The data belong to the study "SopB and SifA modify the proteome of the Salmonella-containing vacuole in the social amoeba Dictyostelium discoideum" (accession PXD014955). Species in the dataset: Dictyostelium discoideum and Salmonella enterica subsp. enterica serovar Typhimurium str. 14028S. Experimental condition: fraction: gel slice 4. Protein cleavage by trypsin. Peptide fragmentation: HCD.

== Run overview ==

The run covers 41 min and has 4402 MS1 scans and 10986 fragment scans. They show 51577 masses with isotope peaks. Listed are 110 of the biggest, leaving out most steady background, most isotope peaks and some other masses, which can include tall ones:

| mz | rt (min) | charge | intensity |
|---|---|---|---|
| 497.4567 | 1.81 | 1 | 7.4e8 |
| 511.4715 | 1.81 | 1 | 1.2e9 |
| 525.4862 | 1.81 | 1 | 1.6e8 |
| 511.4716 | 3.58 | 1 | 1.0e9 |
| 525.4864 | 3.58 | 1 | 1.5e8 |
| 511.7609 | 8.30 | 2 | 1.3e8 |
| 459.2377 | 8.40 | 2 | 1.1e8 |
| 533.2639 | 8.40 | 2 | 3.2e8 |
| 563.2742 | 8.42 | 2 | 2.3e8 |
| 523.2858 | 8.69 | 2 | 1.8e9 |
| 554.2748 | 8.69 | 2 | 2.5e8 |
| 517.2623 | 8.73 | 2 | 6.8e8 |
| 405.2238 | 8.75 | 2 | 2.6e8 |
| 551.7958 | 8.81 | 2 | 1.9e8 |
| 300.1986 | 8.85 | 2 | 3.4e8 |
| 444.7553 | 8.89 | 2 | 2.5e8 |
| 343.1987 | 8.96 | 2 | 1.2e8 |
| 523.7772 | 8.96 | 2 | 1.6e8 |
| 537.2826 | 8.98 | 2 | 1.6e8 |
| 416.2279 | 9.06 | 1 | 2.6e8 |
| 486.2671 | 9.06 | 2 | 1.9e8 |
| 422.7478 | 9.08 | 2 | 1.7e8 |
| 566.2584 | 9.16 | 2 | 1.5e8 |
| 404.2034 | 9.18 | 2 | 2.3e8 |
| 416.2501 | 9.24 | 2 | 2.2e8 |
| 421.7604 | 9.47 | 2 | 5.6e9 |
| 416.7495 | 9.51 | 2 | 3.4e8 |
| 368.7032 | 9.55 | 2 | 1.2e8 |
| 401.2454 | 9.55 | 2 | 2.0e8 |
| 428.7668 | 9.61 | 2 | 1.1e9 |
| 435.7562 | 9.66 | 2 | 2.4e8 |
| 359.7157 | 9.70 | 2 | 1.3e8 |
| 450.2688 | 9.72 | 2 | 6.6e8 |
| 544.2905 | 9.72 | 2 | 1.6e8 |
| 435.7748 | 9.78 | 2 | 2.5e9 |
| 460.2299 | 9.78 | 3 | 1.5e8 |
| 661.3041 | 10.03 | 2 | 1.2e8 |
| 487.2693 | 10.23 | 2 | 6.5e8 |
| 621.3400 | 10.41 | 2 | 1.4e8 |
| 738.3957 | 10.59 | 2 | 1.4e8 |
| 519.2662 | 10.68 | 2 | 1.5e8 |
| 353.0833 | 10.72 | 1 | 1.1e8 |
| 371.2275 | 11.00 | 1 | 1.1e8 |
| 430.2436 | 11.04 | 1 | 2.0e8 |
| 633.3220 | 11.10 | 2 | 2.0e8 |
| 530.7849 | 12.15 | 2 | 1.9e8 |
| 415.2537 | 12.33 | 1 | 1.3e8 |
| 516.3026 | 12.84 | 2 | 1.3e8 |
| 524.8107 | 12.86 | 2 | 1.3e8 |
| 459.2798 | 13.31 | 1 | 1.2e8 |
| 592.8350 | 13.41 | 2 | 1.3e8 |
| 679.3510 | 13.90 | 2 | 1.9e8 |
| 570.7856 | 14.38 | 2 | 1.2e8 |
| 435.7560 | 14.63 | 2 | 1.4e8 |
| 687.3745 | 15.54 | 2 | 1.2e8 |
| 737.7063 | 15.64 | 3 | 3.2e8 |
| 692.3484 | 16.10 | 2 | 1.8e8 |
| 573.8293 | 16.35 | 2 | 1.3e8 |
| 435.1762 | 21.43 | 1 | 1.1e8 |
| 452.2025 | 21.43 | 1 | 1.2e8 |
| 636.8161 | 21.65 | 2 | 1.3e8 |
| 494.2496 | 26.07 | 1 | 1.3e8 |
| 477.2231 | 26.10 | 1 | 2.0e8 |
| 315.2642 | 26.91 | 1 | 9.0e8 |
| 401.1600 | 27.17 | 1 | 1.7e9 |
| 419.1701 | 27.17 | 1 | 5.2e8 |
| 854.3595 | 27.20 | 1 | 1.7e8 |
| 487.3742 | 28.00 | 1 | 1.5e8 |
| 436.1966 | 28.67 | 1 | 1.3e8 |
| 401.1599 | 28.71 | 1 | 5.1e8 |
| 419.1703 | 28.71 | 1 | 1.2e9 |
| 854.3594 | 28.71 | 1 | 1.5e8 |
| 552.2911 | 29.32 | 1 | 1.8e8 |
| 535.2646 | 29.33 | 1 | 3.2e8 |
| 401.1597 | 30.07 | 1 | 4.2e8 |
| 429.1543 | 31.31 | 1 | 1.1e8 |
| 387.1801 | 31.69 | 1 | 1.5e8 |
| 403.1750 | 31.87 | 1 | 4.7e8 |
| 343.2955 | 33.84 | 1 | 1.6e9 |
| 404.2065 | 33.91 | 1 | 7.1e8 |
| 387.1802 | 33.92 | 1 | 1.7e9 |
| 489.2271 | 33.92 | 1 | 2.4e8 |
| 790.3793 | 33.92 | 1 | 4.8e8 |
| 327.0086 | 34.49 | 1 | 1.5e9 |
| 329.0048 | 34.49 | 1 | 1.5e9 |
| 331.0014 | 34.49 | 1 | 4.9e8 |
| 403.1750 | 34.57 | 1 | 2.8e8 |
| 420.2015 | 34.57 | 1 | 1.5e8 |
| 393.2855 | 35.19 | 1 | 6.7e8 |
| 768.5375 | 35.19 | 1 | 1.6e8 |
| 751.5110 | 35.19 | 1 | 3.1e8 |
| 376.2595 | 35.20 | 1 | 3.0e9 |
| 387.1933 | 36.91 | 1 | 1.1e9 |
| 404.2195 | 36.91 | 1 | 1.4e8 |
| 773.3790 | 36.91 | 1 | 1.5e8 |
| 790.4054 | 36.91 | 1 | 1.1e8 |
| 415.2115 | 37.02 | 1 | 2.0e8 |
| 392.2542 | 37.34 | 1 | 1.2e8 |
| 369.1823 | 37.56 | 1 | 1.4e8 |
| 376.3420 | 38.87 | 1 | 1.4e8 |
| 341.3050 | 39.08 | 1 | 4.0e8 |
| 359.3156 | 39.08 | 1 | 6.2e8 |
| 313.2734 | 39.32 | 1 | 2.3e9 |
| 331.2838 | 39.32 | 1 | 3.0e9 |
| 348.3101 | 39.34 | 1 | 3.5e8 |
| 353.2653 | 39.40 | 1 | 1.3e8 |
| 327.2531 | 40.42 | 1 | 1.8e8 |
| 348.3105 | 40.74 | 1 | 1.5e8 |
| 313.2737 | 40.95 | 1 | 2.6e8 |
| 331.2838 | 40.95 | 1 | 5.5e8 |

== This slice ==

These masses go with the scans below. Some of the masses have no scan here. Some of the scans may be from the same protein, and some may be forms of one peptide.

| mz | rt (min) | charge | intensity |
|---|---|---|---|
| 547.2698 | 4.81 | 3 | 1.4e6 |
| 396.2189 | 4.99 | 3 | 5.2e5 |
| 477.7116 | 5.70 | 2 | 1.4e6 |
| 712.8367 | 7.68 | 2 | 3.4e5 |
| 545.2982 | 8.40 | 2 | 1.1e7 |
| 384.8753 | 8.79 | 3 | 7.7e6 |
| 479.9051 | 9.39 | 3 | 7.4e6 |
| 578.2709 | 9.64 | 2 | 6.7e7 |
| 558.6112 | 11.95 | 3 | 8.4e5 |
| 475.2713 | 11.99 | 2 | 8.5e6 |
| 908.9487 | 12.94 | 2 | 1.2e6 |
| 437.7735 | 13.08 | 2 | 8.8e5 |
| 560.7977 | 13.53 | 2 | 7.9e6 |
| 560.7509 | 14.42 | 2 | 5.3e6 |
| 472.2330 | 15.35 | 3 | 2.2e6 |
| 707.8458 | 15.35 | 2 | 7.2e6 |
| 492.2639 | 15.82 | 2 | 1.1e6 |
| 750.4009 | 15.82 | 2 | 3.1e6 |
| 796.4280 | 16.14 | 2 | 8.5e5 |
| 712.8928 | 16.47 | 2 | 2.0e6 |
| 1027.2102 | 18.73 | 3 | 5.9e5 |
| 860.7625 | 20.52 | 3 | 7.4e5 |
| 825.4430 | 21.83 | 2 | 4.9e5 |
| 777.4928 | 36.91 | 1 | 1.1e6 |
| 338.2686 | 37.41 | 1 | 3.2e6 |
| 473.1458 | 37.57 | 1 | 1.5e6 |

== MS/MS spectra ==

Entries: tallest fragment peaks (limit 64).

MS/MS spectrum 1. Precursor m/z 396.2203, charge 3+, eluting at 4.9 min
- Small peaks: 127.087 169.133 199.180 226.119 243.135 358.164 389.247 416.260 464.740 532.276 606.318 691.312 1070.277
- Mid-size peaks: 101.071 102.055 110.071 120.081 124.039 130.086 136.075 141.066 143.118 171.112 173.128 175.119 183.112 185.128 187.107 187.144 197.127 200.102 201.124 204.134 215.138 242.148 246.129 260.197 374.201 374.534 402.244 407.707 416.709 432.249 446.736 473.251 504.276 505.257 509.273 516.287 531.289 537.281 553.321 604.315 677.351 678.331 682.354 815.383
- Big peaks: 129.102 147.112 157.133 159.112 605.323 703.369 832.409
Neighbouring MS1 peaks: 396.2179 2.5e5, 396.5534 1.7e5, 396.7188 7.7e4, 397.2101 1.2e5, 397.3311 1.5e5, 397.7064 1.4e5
Putative IDs:
1. LGAIEDQANKK [strong]
Annotated peaks: 101.071 -> Q immonium; 102.055 -> E immonium; 129.102 -> y1-18; 130.086 -> y1-17; 143.118 -> a2; 147.112 -> y1; 171.112 -> b2; 242.148 -> b3; 389.247 -> y3; 407.707 -> y7-18^2; 416.709 -> y7^2; 464.740 -> y8-17^2; 473.251 -> y8^2; 537.281 -> y10^2; 703.369 -> y6; 815.383 -> y7-17; 832.409 -> y7

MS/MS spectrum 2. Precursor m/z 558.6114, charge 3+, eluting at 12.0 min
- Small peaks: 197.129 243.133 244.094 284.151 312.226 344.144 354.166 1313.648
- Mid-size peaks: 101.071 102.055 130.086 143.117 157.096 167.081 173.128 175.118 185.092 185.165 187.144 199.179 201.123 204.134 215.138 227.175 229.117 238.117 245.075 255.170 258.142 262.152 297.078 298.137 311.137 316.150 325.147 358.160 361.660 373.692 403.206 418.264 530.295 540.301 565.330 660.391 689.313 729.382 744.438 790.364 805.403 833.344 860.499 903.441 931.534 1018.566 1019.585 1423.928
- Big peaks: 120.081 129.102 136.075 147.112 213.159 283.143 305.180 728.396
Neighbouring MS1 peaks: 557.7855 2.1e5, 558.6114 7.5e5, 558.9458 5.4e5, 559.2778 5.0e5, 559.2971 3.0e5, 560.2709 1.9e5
Putative IDs:
1. M(+15.99)KEGQDQIYFITGK [very strong]
Annotated peaks: 101.071 -> Q immonium; 102.055 -> E immonium; 120.081 -> F immonium; 129.102 -> y1-18; 130.086 -> y1-17; 136.075 -> Y immonium; 147.112 -> y1; 201.123 -> y4-17^2; 204.134 -> y2; 305.180 -> y3; 344.144 -> b6-18^2; 418.264 -> y4; 565.330 -> y5; 728.396 -> y6; 833.344 -> b7

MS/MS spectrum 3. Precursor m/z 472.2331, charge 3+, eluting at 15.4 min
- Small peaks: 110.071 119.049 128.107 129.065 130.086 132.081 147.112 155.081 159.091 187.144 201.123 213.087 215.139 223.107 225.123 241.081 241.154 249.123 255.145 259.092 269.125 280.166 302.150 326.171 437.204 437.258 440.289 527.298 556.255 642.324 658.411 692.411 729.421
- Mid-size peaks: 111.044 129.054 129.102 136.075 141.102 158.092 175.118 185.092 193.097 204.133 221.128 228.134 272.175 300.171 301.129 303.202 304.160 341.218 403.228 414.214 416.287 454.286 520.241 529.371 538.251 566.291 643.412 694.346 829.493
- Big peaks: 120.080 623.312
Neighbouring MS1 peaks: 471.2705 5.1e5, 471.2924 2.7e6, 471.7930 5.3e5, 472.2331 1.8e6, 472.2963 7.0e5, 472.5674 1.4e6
Putative IDs:
1. EELTTFAGYVER [very strong]
Annotated peaks: 120.080 -> F immonium; 129.065 -> int(AG); 136.075 -> Y immonium; 158.092 -> y1-17; 175.118 -> y1; 187.144 -> int(LT-28); 215.139 -> int(LT); 221.128 -> int(TF-28); 241.081 -> b2-18; 249.123 -> int(TF); 259.092 -> b2; 304.160 -> y2; 403.228 -> y3; 556.255 -> b5-18; 566.291 -> y4; 623.312 -> y5; 694.346 -> y6

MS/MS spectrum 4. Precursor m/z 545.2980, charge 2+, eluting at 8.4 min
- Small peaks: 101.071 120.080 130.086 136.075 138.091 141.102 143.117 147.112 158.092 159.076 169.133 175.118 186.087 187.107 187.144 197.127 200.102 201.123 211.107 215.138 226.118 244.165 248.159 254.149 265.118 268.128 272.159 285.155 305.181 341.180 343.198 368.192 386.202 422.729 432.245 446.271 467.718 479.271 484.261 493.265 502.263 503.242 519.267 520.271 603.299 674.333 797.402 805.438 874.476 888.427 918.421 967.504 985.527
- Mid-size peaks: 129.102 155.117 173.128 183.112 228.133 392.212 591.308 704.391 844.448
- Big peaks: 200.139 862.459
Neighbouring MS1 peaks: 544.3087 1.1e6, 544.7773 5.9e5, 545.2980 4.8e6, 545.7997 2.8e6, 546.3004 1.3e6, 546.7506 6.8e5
Putative IDs:
1. NLGTIAQSGTK [very strong]
Annotated peaks: 101.071 -> Q immonium; 129.102 -> y1-18; 130.086 -> y1-17; 147.112 -> y1; 159.076 -> int(GT); 187.144 -> int(TI-28); 197.127 -> int(TI-18); 200.102 -> int(AQ); 200.139 -> a2; 211.107 -> b2-17; 215.138 -> int(TI); 228.133 -> b2; 248.159 -> y2; 254.149 -> int(LGT-18); 268.128 -> b3-17; 272.159 -> int(LGT); 285.155 -> b3; 305.181 -> y3; 343.198 -> int(GTIA); 368.192 -> b4-18; 386.202 -> b4; 392.212 -> y4; 422.729 -> y9-18^2; 479.271 -> y10-18^2; 502.263 -> y5-18; 503.242 -> y5-17; 520.271 -> y5; 591.308 -> y6; 704.391 -> y7; 805.438 -> y8; 844.448 -> y9-18; 862.459 -> y9

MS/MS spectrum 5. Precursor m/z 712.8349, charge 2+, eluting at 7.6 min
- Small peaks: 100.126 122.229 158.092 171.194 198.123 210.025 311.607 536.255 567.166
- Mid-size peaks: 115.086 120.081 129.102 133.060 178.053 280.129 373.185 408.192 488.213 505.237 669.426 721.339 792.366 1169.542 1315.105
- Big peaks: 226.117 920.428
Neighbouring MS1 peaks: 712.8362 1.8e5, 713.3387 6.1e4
Putative IDs:
1. AQAHQANAQPQFN [very strong]
Annotated peaks: 120.081 -> F immonium; 133.060 -> y1; 198.123 -> int(QP-28); 226.117 -> int(QP); 280.129 -> y2; 373.185 -> int(PQF); 408.192 -> b4; 488.213 -> y4-17; 505.237 -> y4; 536.255 -> b5; 721.339 -> b7; 792.366 -> b8; 920.428 -> b9

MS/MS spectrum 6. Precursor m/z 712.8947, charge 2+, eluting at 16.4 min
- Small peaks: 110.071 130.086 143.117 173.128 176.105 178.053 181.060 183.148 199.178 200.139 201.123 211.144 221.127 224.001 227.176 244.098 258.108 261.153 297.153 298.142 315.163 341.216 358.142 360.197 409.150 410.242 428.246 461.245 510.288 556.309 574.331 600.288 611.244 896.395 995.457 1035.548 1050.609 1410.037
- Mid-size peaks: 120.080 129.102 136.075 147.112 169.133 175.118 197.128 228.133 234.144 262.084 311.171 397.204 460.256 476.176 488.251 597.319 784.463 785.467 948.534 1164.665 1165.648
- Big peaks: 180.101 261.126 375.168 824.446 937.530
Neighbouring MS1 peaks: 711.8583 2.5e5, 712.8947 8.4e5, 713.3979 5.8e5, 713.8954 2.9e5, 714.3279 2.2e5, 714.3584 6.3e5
Putative IDs:
1. LM(+15.99)NIIINSLYSK [very strong]
Annotated peaks: 129.102 -> y1-18; 130.086 -> y1-17; 136.075 -> Y immonium; 147.112 -> y1; 173.128 -> int(SL-28); 197.128 -> b2-64; 199.178 -> int(II-28); 200.139 -> int(NI-28); 201.123 -> int(SL); 227.176 -> int(II); 228.133 -> int(NI); 234.144 -> y2; 261.126 -> b2; 262.084 -> int(M(+15.99)N); 297.153 -> int(INS-18); 311.171 -> b3-64; 315.163 -> int(INS); 341.216 -> int(NII); 358.142 -> b3-17; 375.168 -> b3; 397.204 -> y3; 428.246 -> int(IINS); 460.256 -> y8-18^2; 488.251 -> b4; 510.288 -> y4; 597.319 -> y5; 824.446 -> y7; 937.530 -> y8; 1050.609 -> y9; 1164.665 -> y10

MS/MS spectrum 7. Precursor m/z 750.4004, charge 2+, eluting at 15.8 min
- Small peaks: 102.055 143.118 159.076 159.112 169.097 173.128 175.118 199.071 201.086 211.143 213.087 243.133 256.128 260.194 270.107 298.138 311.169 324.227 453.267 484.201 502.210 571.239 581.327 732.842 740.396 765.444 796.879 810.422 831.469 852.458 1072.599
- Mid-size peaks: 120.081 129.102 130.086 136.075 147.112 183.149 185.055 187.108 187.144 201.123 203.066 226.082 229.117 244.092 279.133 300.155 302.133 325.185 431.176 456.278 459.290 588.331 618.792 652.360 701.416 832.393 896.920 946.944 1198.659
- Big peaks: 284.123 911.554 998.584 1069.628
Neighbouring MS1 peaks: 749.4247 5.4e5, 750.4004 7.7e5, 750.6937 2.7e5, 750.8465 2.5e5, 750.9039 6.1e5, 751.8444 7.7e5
Putative IDs:
1. DSVEASPLIEQAIK [very strong]
Annotated peaks: 102.055 -> E immonium; 129.102 -> y1-18; 130.086 -> y1-17; 147.112 -> y1; 159.076 -> int(AS); 159.112 -> int(SV-28); 169.097 -> int(SV-18); 183.149 -> int(PL-28); 185.055 -> b2-18; 187.108 -> int(SV); 201.086 -> int(EA); 201.123 -> int(VE-28); 203.066 -> b2; 211.143 -> int(PL); 229.117 -> int(VE); 243.133 -> int(IE); 256.128 -> int(ASP); 260.194 -> y2; 284.123 -> b3-18; 300.155 -> int(VEA); 302.133 -> b3; 324.227 -> int(PLI); 431.176 -> b4; 453.267 -> int(PLIE); 456.278 -> y8^2; 459.290 -> y4; 484.201 -> b5-18; 502.210 -> b5; 571.239 -> b6-18; 581.327 -> int(PLIEQ); 588.331 -> y5; 652.360 -> int(PLIEQA); 701.416 -> y6; 911.554 -> y8; 998.584 -> y9; 1069.628 -> y10; 1198.659 -> y11

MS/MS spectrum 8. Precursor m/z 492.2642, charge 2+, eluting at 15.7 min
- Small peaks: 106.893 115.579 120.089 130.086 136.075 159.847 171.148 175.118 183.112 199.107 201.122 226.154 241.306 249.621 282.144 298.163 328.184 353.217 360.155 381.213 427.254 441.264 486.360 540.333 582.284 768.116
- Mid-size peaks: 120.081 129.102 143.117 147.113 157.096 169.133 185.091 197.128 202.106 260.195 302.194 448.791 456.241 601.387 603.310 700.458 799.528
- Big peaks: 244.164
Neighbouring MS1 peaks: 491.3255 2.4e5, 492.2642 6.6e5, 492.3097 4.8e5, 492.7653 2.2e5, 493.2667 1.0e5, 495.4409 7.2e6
Putative IDs:
1. (-17.03)-QVAVFPDPK [very strong]
Annotated peaks: 120.081 -> F immonium; 129.102 -> y1-18; 130.086 -> y1-17; 147.113 -> y1; 183.112 -> a2; 226.154 -> y2-18; 244.164 -> y2; 282.144 -> b3; 353.217 -> a4; 360.155 -> int(FPD); 381.213 -> b4; 456.241 -> y4; 603.310 -> y5
Likely co-fragmented peptide: SPVVDILLK (2+, m/z 492.31): 185.091 -> b2; 260.195 -> y2; 486.360 -> y4; 601.387 -> y5; 700.458 -> y6; 799.528 -> y7

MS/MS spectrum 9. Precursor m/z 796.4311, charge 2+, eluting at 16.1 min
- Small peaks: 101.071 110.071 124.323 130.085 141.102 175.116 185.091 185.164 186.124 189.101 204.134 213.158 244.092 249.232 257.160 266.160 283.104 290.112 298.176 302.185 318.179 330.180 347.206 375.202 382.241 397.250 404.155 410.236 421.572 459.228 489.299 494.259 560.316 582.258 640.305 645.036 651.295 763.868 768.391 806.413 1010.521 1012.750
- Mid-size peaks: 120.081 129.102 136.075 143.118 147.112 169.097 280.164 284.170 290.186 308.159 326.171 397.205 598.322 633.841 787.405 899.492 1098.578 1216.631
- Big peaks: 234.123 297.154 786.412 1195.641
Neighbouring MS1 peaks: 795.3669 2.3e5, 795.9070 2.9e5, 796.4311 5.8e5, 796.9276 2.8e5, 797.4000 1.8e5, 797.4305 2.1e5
Putative IDs:
1. (-17.03)-QTIAPAQLPEYIHK [very strong]
Annotated peaks: 101.071 -> Q immonium; 110.071 -> H immonium; 129.102 -> y1-18; 130.085 -> y1-17; 136.075 -> Y immonium; 141.102 -> int(AP-28); 147.112 -> y1; 169.097 -> int(AP); 185.091 -> a2; 266.160 -> y2-18; 284.170 -> y2; 297.154 -> int(PAQ); 298.176 -> a3; 308.159 -> b3-18; 326.171 -> b3; 397.205 -> b4; 397.250 -> y3; 410.236 -> int(PAQL); 494.259 -> b5; 560.316 -> y4; 598.322 -> y10^2; 633.841 -> y11^2; 640.305 -> int(PEYIH); 768.391 -> y6-18; 786.412 -> y6; 787.405 -> p-18^2; 899.492 -> y7; 1010.521 -> y8-17; 1098.578 -> y9; 1195.641 -> y10

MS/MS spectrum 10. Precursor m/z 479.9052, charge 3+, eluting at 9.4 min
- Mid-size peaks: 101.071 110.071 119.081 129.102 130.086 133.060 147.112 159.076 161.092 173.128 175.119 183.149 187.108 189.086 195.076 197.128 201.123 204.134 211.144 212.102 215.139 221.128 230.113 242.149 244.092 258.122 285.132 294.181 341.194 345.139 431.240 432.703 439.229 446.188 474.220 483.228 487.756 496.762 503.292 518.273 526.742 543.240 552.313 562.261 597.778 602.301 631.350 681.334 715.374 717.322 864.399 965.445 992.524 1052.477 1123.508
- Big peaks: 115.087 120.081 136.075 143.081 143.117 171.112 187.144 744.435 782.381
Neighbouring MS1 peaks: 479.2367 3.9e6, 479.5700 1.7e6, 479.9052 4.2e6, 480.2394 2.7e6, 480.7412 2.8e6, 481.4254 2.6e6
Putative IDs:
1. TQDTPITYSHFK [very strong]
Annotated peaks: 101.071 -> Q immonium; 110.071 -> H immonium; 120.081 -> F immonium; 129.102 -> y1-18; 130.086 -> y1-17; 136.075 -> Y immonium; 147.112 -> y1; 212.102 -> b2-18; 230.113 -> b2; 294.181 -> y2; 345.139 -> b3; 431.240 -> y3; 439.229 -> y7-18^2; 446.188 -> b4; 487.756 -> y8-18^2; 496.762 -> y8^2; 518.273 -> y4; 543.240 -> b5; 681.334 -> y5; 782.381 -> y6; 992.524 -> y8

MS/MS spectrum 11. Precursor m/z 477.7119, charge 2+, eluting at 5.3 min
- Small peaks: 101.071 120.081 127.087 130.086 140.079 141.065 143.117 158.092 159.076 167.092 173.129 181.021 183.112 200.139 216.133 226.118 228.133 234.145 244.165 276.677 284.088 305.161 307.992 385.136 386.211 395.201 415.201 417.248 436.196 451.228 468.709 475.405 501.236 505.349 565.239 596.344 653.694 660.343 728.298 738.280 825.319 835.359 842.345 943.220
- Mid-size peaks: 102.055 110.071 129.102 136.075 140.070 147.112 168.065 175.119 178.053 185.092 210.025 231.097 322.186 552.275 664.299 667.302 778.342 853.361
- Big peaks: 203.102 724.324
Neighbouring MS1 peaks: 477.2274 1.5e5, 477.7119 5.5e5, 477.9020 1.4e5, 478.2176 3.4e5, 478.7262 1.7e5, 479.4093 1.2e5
Putative IDs:
1. TEGDTEFR [very strong]
Annotated peaks: 102.055 -> E immonium; 120.081 -> F immonium; 158.092 -> y1-17; 175.119 -> y1; 203.102 -> a2; 231.097 -> b2; 305.161 -> y2-17; 322.186 -> y2; 385.136 -> b4-18; 451.228 -> y3; 468.709 -> p-18^2; 552.275 -> y4; 667.302 -> y5; 724.324 -> y6; 835.359 -> y7-18; 853.361 -> y7

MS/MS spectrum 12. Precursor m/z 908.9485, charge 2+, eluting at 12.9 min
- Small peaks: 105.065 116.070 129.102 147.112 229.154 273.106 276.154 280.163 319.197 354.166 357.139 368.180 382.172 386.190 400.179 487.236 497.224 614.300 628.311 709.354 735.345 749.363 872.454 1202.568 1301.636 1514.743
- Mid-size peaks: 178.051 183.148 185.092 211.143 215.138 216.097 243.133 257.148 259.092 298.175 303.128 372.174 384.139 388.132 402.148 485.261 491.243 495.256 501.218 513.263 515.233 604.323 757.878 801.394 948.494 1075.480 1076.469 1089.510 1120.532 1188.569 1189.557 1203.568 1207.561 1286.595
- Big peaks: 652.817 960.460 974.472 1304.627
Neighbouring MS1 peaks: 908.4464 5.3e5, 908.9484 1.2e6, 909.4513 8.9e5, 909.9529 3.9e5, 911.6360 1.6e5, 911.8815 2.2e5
Putative IDs:
1. SQSPLPSGN(+0.98)GSSIISQEK [very strong]
Annotated peaks: 129.102 -> y1-18; 147.112 -> y1; 216.097 -> b2; 276.154 -> y2; 280.163 -> int(SPL-18); 298.175 -> int(SPL); 303.128 -> b3; 357.139 -> int(PSGN(+0.98)); 382.172 -> b4-18; 400.179 -> b4; 491.243 -> y4; 495.256 -> b5-18; 513.263 -> b5; 604.323 -> y5; 652.817 -> y13^2; 709.354 -> y14^2; 749.363 -> y15-17^2; 757.878 -> y15^2; 801.394 -> y16^2; 948.494 -> y9; 1120.532 -> y11; 1189.557 -> y12-18; 1207.561 -> y12; 1286.595 -> y13-18; 1304.627 -> y13; 1514.743 -> y15

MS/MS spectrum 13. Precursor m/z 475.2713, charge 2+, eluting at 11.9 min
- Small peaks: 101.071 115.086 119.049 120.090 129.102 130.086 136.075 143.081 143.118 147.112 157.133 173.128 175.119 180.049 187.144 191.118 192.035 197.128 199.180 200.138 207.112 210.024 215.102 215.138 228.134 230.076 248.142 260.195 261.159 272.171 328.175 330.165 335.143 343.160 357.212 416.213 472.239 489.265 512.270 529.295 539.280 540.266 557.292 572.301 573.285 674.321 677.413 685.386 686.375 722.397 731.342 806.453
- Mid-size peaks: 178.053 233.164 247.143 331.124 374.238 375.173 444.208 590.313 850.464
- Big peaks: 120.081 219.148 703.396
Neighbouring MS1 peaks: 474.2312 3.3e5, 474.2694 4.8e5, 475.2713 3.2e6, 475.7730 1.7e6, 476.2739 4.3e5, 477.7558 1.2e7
Putative IDs:
1. VFITDNLK [very strong]
Annotated peaks: 120.081 -> F immonium; 129.102 -> y1-18; 130.086 -> y1-17; 147.112 -> y1; 187.144 -> int(IT-28); 197.128 -> int(IT-18); 200.138 -> int(NL-28); 215.138 -> int(IT); 219.148 -> a2; 228.134 -> int(NL); 230.076 -> int(DN); 233.164 -> int(FI-28); 247.143 -> b2; 260.195 -> y2; 261.159 -> int(FI); 330.165 -> int(ITD); 331.124 -> int(TDN); 343.160 -> int(DNL); 357.212 -> y3-17; 374.238 -> y3; 444.208 -> int(ITDN); 472.239 -> y4-17; 489.265 -> y4; 572.301 -> y5-18; 573.285 -> y5-17; 590.313 -> y5; 685.386 -> y6-18; 686.375 -> y6-17; 703.396 -> y6; 850.464 -> y7

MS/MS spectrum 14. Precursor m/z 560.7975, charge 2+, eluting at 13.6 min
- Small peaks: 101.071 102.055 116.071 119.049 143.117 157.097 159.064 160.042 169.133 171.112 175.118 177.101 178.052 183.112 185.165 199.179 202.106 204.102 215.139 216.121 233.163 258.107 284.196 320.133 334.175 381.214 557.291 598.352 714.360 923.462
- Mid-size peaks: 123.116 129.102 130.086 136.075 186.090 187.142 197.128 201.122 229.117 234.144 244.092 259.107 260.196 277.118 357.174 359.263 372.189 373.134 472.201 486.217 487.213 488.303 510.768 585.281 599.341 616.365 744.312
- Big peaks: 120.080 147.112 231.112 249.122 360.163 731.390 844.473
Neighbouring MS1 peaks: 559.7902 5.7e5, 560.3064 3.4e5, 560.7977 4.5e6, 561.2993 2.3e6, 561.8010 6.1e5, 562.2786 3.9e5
Putative IDs:
1. EFLDQEVIK [very strong]
Annotated peaks: 101.071 -> Q immonium; 102.055 -> a1; 120.080 -> F immonium; 129.102 -> y1-18; 130.086 -> y1-17; 147.112 -> y1; 201.122 -> int(LD-28); 229.117 -> int(LD); 244.092 -> int(DQ); 249.122 -> a2; 258.107 -> int(QE); 259.107 -> b2-18; 260.196 -> y2; 277.118 -> b2; 357.174 -> int(LDQ); 359.263 -> y3; 372.189 -> b3-18; 373.134 -> int(DQE); 472.201 -> int(DQEV); 486.217 -> int(LDQE); 487.213 -> b4-18; 488.303 -> y4; 598.352 -> y5-18; 599.341 -> y5-17; 616.365 -> y5; 714.360 -> y6-17; 731.390 -> y6; 744.312 -> b6-18; 844.473 -> y7

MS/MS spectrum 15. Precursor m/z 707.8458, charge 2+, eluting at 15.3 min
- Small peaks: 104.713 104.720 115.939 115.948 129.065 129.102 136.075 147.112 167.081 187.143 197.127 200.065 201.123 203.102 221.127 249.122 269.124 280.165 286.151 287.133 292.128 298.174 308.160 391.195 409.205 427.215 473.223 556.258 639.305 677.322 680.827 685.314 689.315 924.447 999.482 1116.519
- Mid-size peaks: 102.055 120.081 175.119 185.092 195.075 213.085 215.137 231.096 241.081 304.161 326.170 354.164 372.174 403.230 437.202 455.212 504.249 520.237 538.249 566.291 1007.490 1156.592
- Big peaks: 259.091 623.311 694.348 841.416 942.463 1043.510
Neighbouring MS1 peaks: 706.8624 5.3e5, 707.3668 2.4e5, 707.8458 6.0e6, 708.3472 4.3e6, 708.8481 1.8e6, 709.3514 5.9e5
The same neutral mass as scan 3, in a different charge state and at about the same time. The peaks in common include that scan's b2, y1, y2, y3, y4, y5 and y6.
Putative IDs:
1. EELTTFAGYVER [very strong]
Annotated peaks: 102.055 -> a1; 120.081 -> F immonium; 129.065 -> int(AG); 136.075 -> Y immonium; 175.119 -> y1; 185.092 -> int(TT-18); 187.143 -> int(LT-28); 197.127 -> int(LT-18); 203.102 -> int(TT); 215.137 -> int(LT); 221.127 -> int(TF-28); 231.096 -> a2; 241.081 -> b2-18; 249.122 -> int(TF); 259.091 -> b2; 286.151 -> y2-18; 287.133 -> y2-17; 292.128 -> int(AGY); 304.161 -> y2; 354.164 -> b3-18; 372.174 -> b3; 391.195 -> int(AGYV); 403.230 -> y3; 455.212 -> b4-18; 473.223 -> b4; 556.258 -> b5-18; 566.291 -> y4; 623.311 -> y5; 677.322 -> y6-17; 694.348 -> y6; 841.416 -> y7; 924.447 -> y8-18; 942.463 -> y8; 1043.510 -> y9; 1156.592 -> y10

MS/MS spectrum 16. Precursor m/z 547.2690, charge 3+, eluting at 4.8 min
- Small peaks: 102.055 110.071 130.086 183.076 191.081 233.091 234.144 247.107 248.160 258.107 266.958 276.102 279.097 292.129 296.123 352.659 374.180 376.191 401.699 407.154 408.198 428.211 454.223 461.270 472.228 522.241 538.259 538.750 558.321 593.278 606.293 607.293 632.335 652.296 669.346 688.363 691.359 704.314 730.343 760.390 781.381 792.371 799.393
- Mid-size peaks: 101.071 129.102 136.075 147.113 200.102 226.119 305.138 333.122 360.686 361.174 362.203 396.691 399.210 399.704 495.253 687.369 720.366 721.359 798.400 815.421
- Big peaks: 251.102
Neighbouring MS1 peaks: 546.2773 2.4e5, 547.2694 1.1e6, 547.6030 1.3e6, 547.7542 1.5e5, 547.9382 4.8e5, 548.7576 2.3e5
Against scan 5, the neutral mass is about 215.13 Da heavier. The peaks in common include scan 5's b4 and b8. Shifted by that mass: scan 5's y2 to 495.253 (y4 here), y4 to 720.366 (y6 here).
Putative IDs:
1. AQAHQANAQPQFNSK [very strong]
Annotated peaks: 101.071 -> Q immonium; 110.071 -> H immonium; 129.102 -> y1-18; 130.086 -> y1-17; 147.113 -> y1; 183.076 -> b2-17; 200.102 -> b2; 234.144 -> y2; 352.659 -> b7-17^2; 360.686 -> y6^2; 361.174 -> b7^2; 396.691 -> b8^2; 408.198 -> b4; 495.253 -> y4; 606.293 -> y5-17; 607.293 -> b6; 704.314 -> b7-17; 720.366 -> y6; 792.371 -> b8

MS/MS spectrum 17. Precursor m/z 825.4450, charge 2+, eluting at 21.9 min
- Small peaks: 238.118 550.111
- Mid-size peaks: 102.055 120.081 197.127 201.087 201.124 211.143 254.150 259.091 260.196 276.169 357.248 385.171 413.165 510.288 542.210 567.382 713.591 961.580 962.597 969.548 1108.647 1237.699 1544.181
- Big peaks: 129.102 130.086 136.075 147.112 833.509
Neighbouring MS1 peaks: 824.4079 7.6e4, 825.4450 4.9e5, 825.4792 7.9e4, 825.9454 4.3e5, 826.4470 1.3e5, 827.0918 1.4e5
Putative IDs:
1. (-17.03)-QTAEEFKPLLSYLK [strong]
Annotated peaks: 102.055 -> E immonium; 120.081 -> F immonium; 129.102 -> y1-18; 130.086 -> y1-17; 136.075 -> Y immonium; 147.112 -> y1; 201.087 -> int(AE); 201.124 -> int(LS); 211.143 -> int(PL); 259.091 -> int(EE); 260.196 -> y2; 276.169 -> int(FK); 385.171 -> a4; 413.165 -> b4; 510.288 -> y4; 542.210 -> b5; 833.509 -> y7

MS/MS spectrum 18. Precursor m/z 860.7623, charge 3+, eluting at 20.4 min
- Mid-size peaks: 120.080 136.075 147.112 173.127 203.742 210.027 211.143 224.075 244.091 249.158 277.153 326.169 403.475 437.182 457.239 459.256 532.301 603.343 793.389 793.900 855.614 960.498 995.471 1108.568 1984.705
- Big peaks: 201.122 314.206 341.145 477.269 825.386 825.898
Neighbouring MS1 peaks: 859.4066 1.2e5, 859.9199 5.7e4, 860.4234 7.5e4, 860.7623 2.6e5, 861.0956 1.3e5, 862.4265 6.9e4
Putative IDs:
1. SILYIPENPPSNM(+15.99)FDLEAAGSGLK at M+1 [strong]
Annotated peaks: 120.080 -> F immonium; 136.075 -> Y immonium; 147.112 -> y1; 173.127 -> a2; 201.122 -> b2; 211.143 -> int(IP); 244.091 -> int(EN); 249.158 -> int(LY-28); 277.153 -> int(LY); 314.206 -> b3; 341.145 -> int(PEN); 459.256 -> b4-18; 477.269 -> b4; 532.301 -> y6; 603.343 -> y7; 793.389 -> y16-64^2; 825.386 -> y16^2; 960.498 -> y10; 995.471 -> y19^2

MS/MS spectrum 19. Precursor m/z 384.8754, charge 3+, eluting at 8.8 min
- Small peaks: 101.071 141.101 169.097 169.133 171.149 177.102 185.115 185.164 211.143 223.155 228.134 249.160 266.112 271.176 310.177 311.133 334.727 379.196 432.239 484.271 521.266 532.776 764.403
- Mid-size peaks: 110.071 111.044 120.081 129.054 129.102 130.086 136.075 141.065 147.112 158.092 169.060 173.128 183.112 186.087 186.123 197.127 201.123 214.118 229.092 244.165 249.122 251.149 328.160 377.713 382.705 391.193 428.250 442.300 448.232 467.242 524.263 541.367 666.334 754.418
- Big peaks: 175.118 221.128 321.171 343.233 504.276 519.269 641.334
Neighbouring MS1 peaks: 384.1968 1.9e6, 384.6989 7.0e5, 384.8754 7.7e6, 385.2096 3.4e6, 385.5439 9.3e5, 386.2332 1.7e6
Putative IDs:
1. ANNVLHITDR [very strong]
Annotated peaks: 110.071 -> H immonium; 158.092 -> a2; 169.060 -> b2-17; 175.118 -> y1; 186.087 -> b2; 321.171 -> y5^2; 328.160 -> int(NNV); 377.713 -> y6^2; 379.196 -> p-17^3; 391.193 -> y3; 432.239 -> b8^2; 484.271 -> y8^2; 504.276 -> y4; 532.776 -> y9-17^2; 641.334 -> y5; 754.418 -> y6

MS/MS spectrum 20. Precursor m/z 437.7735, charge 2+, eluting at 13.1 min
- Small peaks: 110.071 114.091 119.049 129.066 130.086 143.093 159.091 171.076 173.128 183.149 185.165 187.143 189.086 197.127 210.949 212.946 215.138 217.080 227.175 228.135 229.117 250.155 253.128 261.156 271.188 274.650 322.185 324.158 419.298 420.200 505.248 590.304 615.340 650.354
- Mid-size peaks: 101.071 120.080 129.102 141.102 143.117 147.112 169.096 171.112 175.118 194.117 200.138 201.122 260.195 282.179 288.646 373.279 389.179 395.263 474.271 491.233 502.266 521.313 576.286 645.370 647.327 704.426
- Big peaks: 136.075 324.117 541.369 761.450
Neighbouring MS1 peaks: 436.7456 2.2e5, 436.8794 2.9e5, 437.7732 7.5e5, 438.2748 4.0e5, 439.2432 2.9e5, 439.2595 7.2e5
Putative IDs:
1. IGYPAILK [very strong]
Annotated peaks: 129.102 -> y1-18; 130.086 -> y1-17; 136.075 -> Y immonium; 143.117 -> a2; 147.112 -> y1; 171.112 -> b2; 260.195 -> y2; 271.188 -> y5^2; 282.179 -> int(PAI); 373.279 -> y3; 389.179 -> int(GYPA); 395.263 -> int(PAIL); 474.271 -> a5; 502.266 -> b5; 541.369 -> y5; 704.426 -> y6; 761.450 -> y7

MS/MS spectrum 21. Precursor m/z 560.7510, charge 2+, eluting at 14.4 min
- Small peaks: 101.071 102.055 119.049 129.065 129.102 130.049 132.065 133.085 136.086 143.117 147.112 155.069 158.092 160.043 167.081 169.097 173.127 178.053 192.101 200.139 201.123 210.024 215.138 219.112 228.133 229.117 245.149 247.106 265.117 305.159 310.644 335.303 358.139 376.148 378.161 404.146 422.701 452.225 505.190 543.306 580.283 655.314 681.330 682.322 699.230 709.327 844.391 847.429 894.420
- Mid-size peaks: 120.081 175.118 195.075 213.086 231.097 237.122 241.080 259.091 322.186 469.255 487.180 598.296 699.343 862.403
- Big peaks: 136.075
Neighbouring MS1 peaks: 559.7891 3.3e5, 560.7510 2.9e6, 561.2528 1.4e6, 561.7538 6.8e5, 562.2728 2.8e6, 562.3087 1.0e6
Putative IDs:
1. EEYTEFFR [very strong]
Annotated peaks: 102.055 -> a1; 120.081 -> F immonium; 136.075 -> Y immonium; 158.092 -> y1-17; 175.118 -> y1; 231.097 -> a2; 237.122 -> int(YT-28); 241.080 -> b2-18; 247.106 -> int(YT-18); 259.091 -> b2; 265.117 -> int(YT); 305.159 -> y2-17; 322.186 -> y2; 404.146 -> b3-18; 422.701 -> y6-18^2; 452.225 -> y3-17; 469.255 -> y3; 505.190 -> b4-18; 580.283 -> y4-18; 598.296 -> y4; 681.330 -> y5-18; 682.322 -> y5-17; 699.343 -> y5; 844.391 -> y6-18; 862.403 -> y6

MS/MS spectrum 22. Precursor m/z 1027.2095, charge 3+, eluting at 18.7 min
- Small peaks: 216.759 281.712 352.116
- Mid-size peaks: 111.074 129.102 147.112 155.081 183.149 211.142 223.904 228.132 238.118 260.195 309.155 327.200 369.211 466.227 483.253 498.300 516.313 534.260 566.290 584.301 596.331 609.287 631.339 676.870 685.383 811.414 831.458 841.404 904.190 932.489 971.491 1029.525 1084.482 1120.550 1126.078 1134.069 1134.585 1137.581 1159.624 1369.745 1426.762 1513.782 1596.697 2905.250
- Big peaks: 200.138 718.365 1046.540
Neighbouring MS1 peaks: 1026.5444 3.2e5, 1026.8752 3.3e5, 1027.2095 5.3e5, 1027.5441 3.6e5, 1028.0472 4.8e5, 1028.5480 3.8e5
Putative IDs:
1. NLPSALNTPGATPTTQSGPLLNTLSDQQLK at M+2 [moderate]
2. NLPSALNTPGATPTTQ(+0.98)SGPLLNTLSDQQLK at M+1 [very weak]
Annotated peaks for the first candidate: 129.102 -> y1-18; 147.112 -> y1; 155.081 -> int(PG); 183.149 -> int(LP-28); 200.138 -> a2; 211.142 -> int(LP); 228.132 -> b2; 260.195 -> y2; 369.211 -> int(LPSA); 466.227 -> b5-17; 483.253 -> b5; 498.300 -> y4-18; 516.313 -> y4; 584.301 -> int(PSALNT); 596.331 -> b6; 631.339 -> y5; 676.870 -> y12-17^2; 685.383 -> y12^2; 718.365 -> y6; 811.414 -> b8; 831.458 -> y7; 932.489 -> y8; 1029.525 -> y9-17; 1046.540 -> y9; 1120.550 -> b12-17; 1134.069 -> y22^2; 1137.581 -> b12; 1159.624 -> y10; 1369.745 -> y12; 1426.762 -> y13; 1513.782 -> y14

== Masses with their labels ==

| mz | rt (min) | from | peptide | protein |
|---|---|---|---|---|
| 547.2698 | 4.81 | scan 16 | AQAHQANAQPQFNSK | grp94 |
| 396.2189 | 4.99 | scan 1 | LGAIEDQANKK | grp94 |
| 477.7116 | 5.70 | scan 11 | TEGDTEFR | grp94 |
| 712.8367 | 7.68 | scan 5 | AQAHQANAQPQFN | grp94 |
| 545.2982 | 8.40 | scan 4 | NLGTIAQSGTK | grp94 |
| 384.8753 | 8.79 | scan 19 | ANNVLHITDR | grp94 |
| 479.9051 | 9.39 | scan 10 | TQDTPITYSHFK | grp94 |
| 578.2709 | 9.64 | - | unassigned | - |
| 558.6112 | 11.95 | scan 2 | M(+15.99)KEGQDQIYFITGK | grp94 |
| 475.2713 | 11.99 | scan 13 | VFITDNLK | grp94 |
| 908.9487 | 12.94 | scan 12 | SQSPLPSGN(+0.98)GSSIISQEK | purC/E |
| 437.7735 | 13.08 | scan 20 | IGYPAILK | purC/E |
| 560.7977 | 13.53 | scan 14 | EFLDQEVIK | grp94 |
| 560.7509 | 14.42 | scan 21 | EEYTEFFR | grp94 |
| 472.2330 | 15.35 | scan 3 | EELTTFAGYVER | grp94 |
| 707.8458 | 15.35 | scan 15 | EELTTFAGYVER | grp94 |
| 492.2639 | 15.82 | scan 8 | (-17.03)-QVAVFPDPK | purC/E |
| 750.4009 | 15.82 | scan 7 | DSVEASPLIEQAIK | grp94 |
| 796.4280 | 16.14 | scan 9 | (-17.03)-QTIAPAQLPEYIHK | purC/E |
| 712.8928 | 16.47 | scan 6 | LM(+15.99)NIIINSLYSK | grp94 |
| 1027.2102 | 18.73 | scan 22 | NLPSALNTPGATPTTQSGPLLNTLSDQQLK at M+2 (uncertain) | purC/E |
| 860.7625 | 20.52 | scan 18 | SILYIPENPPSNM(+15.99)FDLEAAGSGLK at M+1 | grp94 |
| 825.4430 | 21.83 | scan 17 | (-17.03)-QTAEEFKPLLSYLK | grp94 |
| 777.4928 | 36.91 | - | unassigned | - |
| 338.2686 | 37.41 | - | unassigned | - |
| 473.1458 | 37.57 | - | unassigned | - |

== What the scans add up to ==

- Scans 1, 2, 3, 4, 5, 6, 7, 10, 11, 13, 14, 15, 16, 17, 18, 19 and 21: 16 peptides of Endoplasmin homolog (grp94, Q9NKX1). These scans cover residues 61-72, 119-128, 140-150, 232-240, 333-340, 345-388, 394-401, 476-486, 499-524, 527-540, 591-604 and 644-658 of its 768 residues.
- Scans 8, 9, 12, 20 and 22: 5 peptides of Bifunctional purine synthesis protein purC/E (purC/E, Q54QE4). These scans cover residues 241-270, 591-608, 712-720, 761-768 and 845-858 of its 997 residues.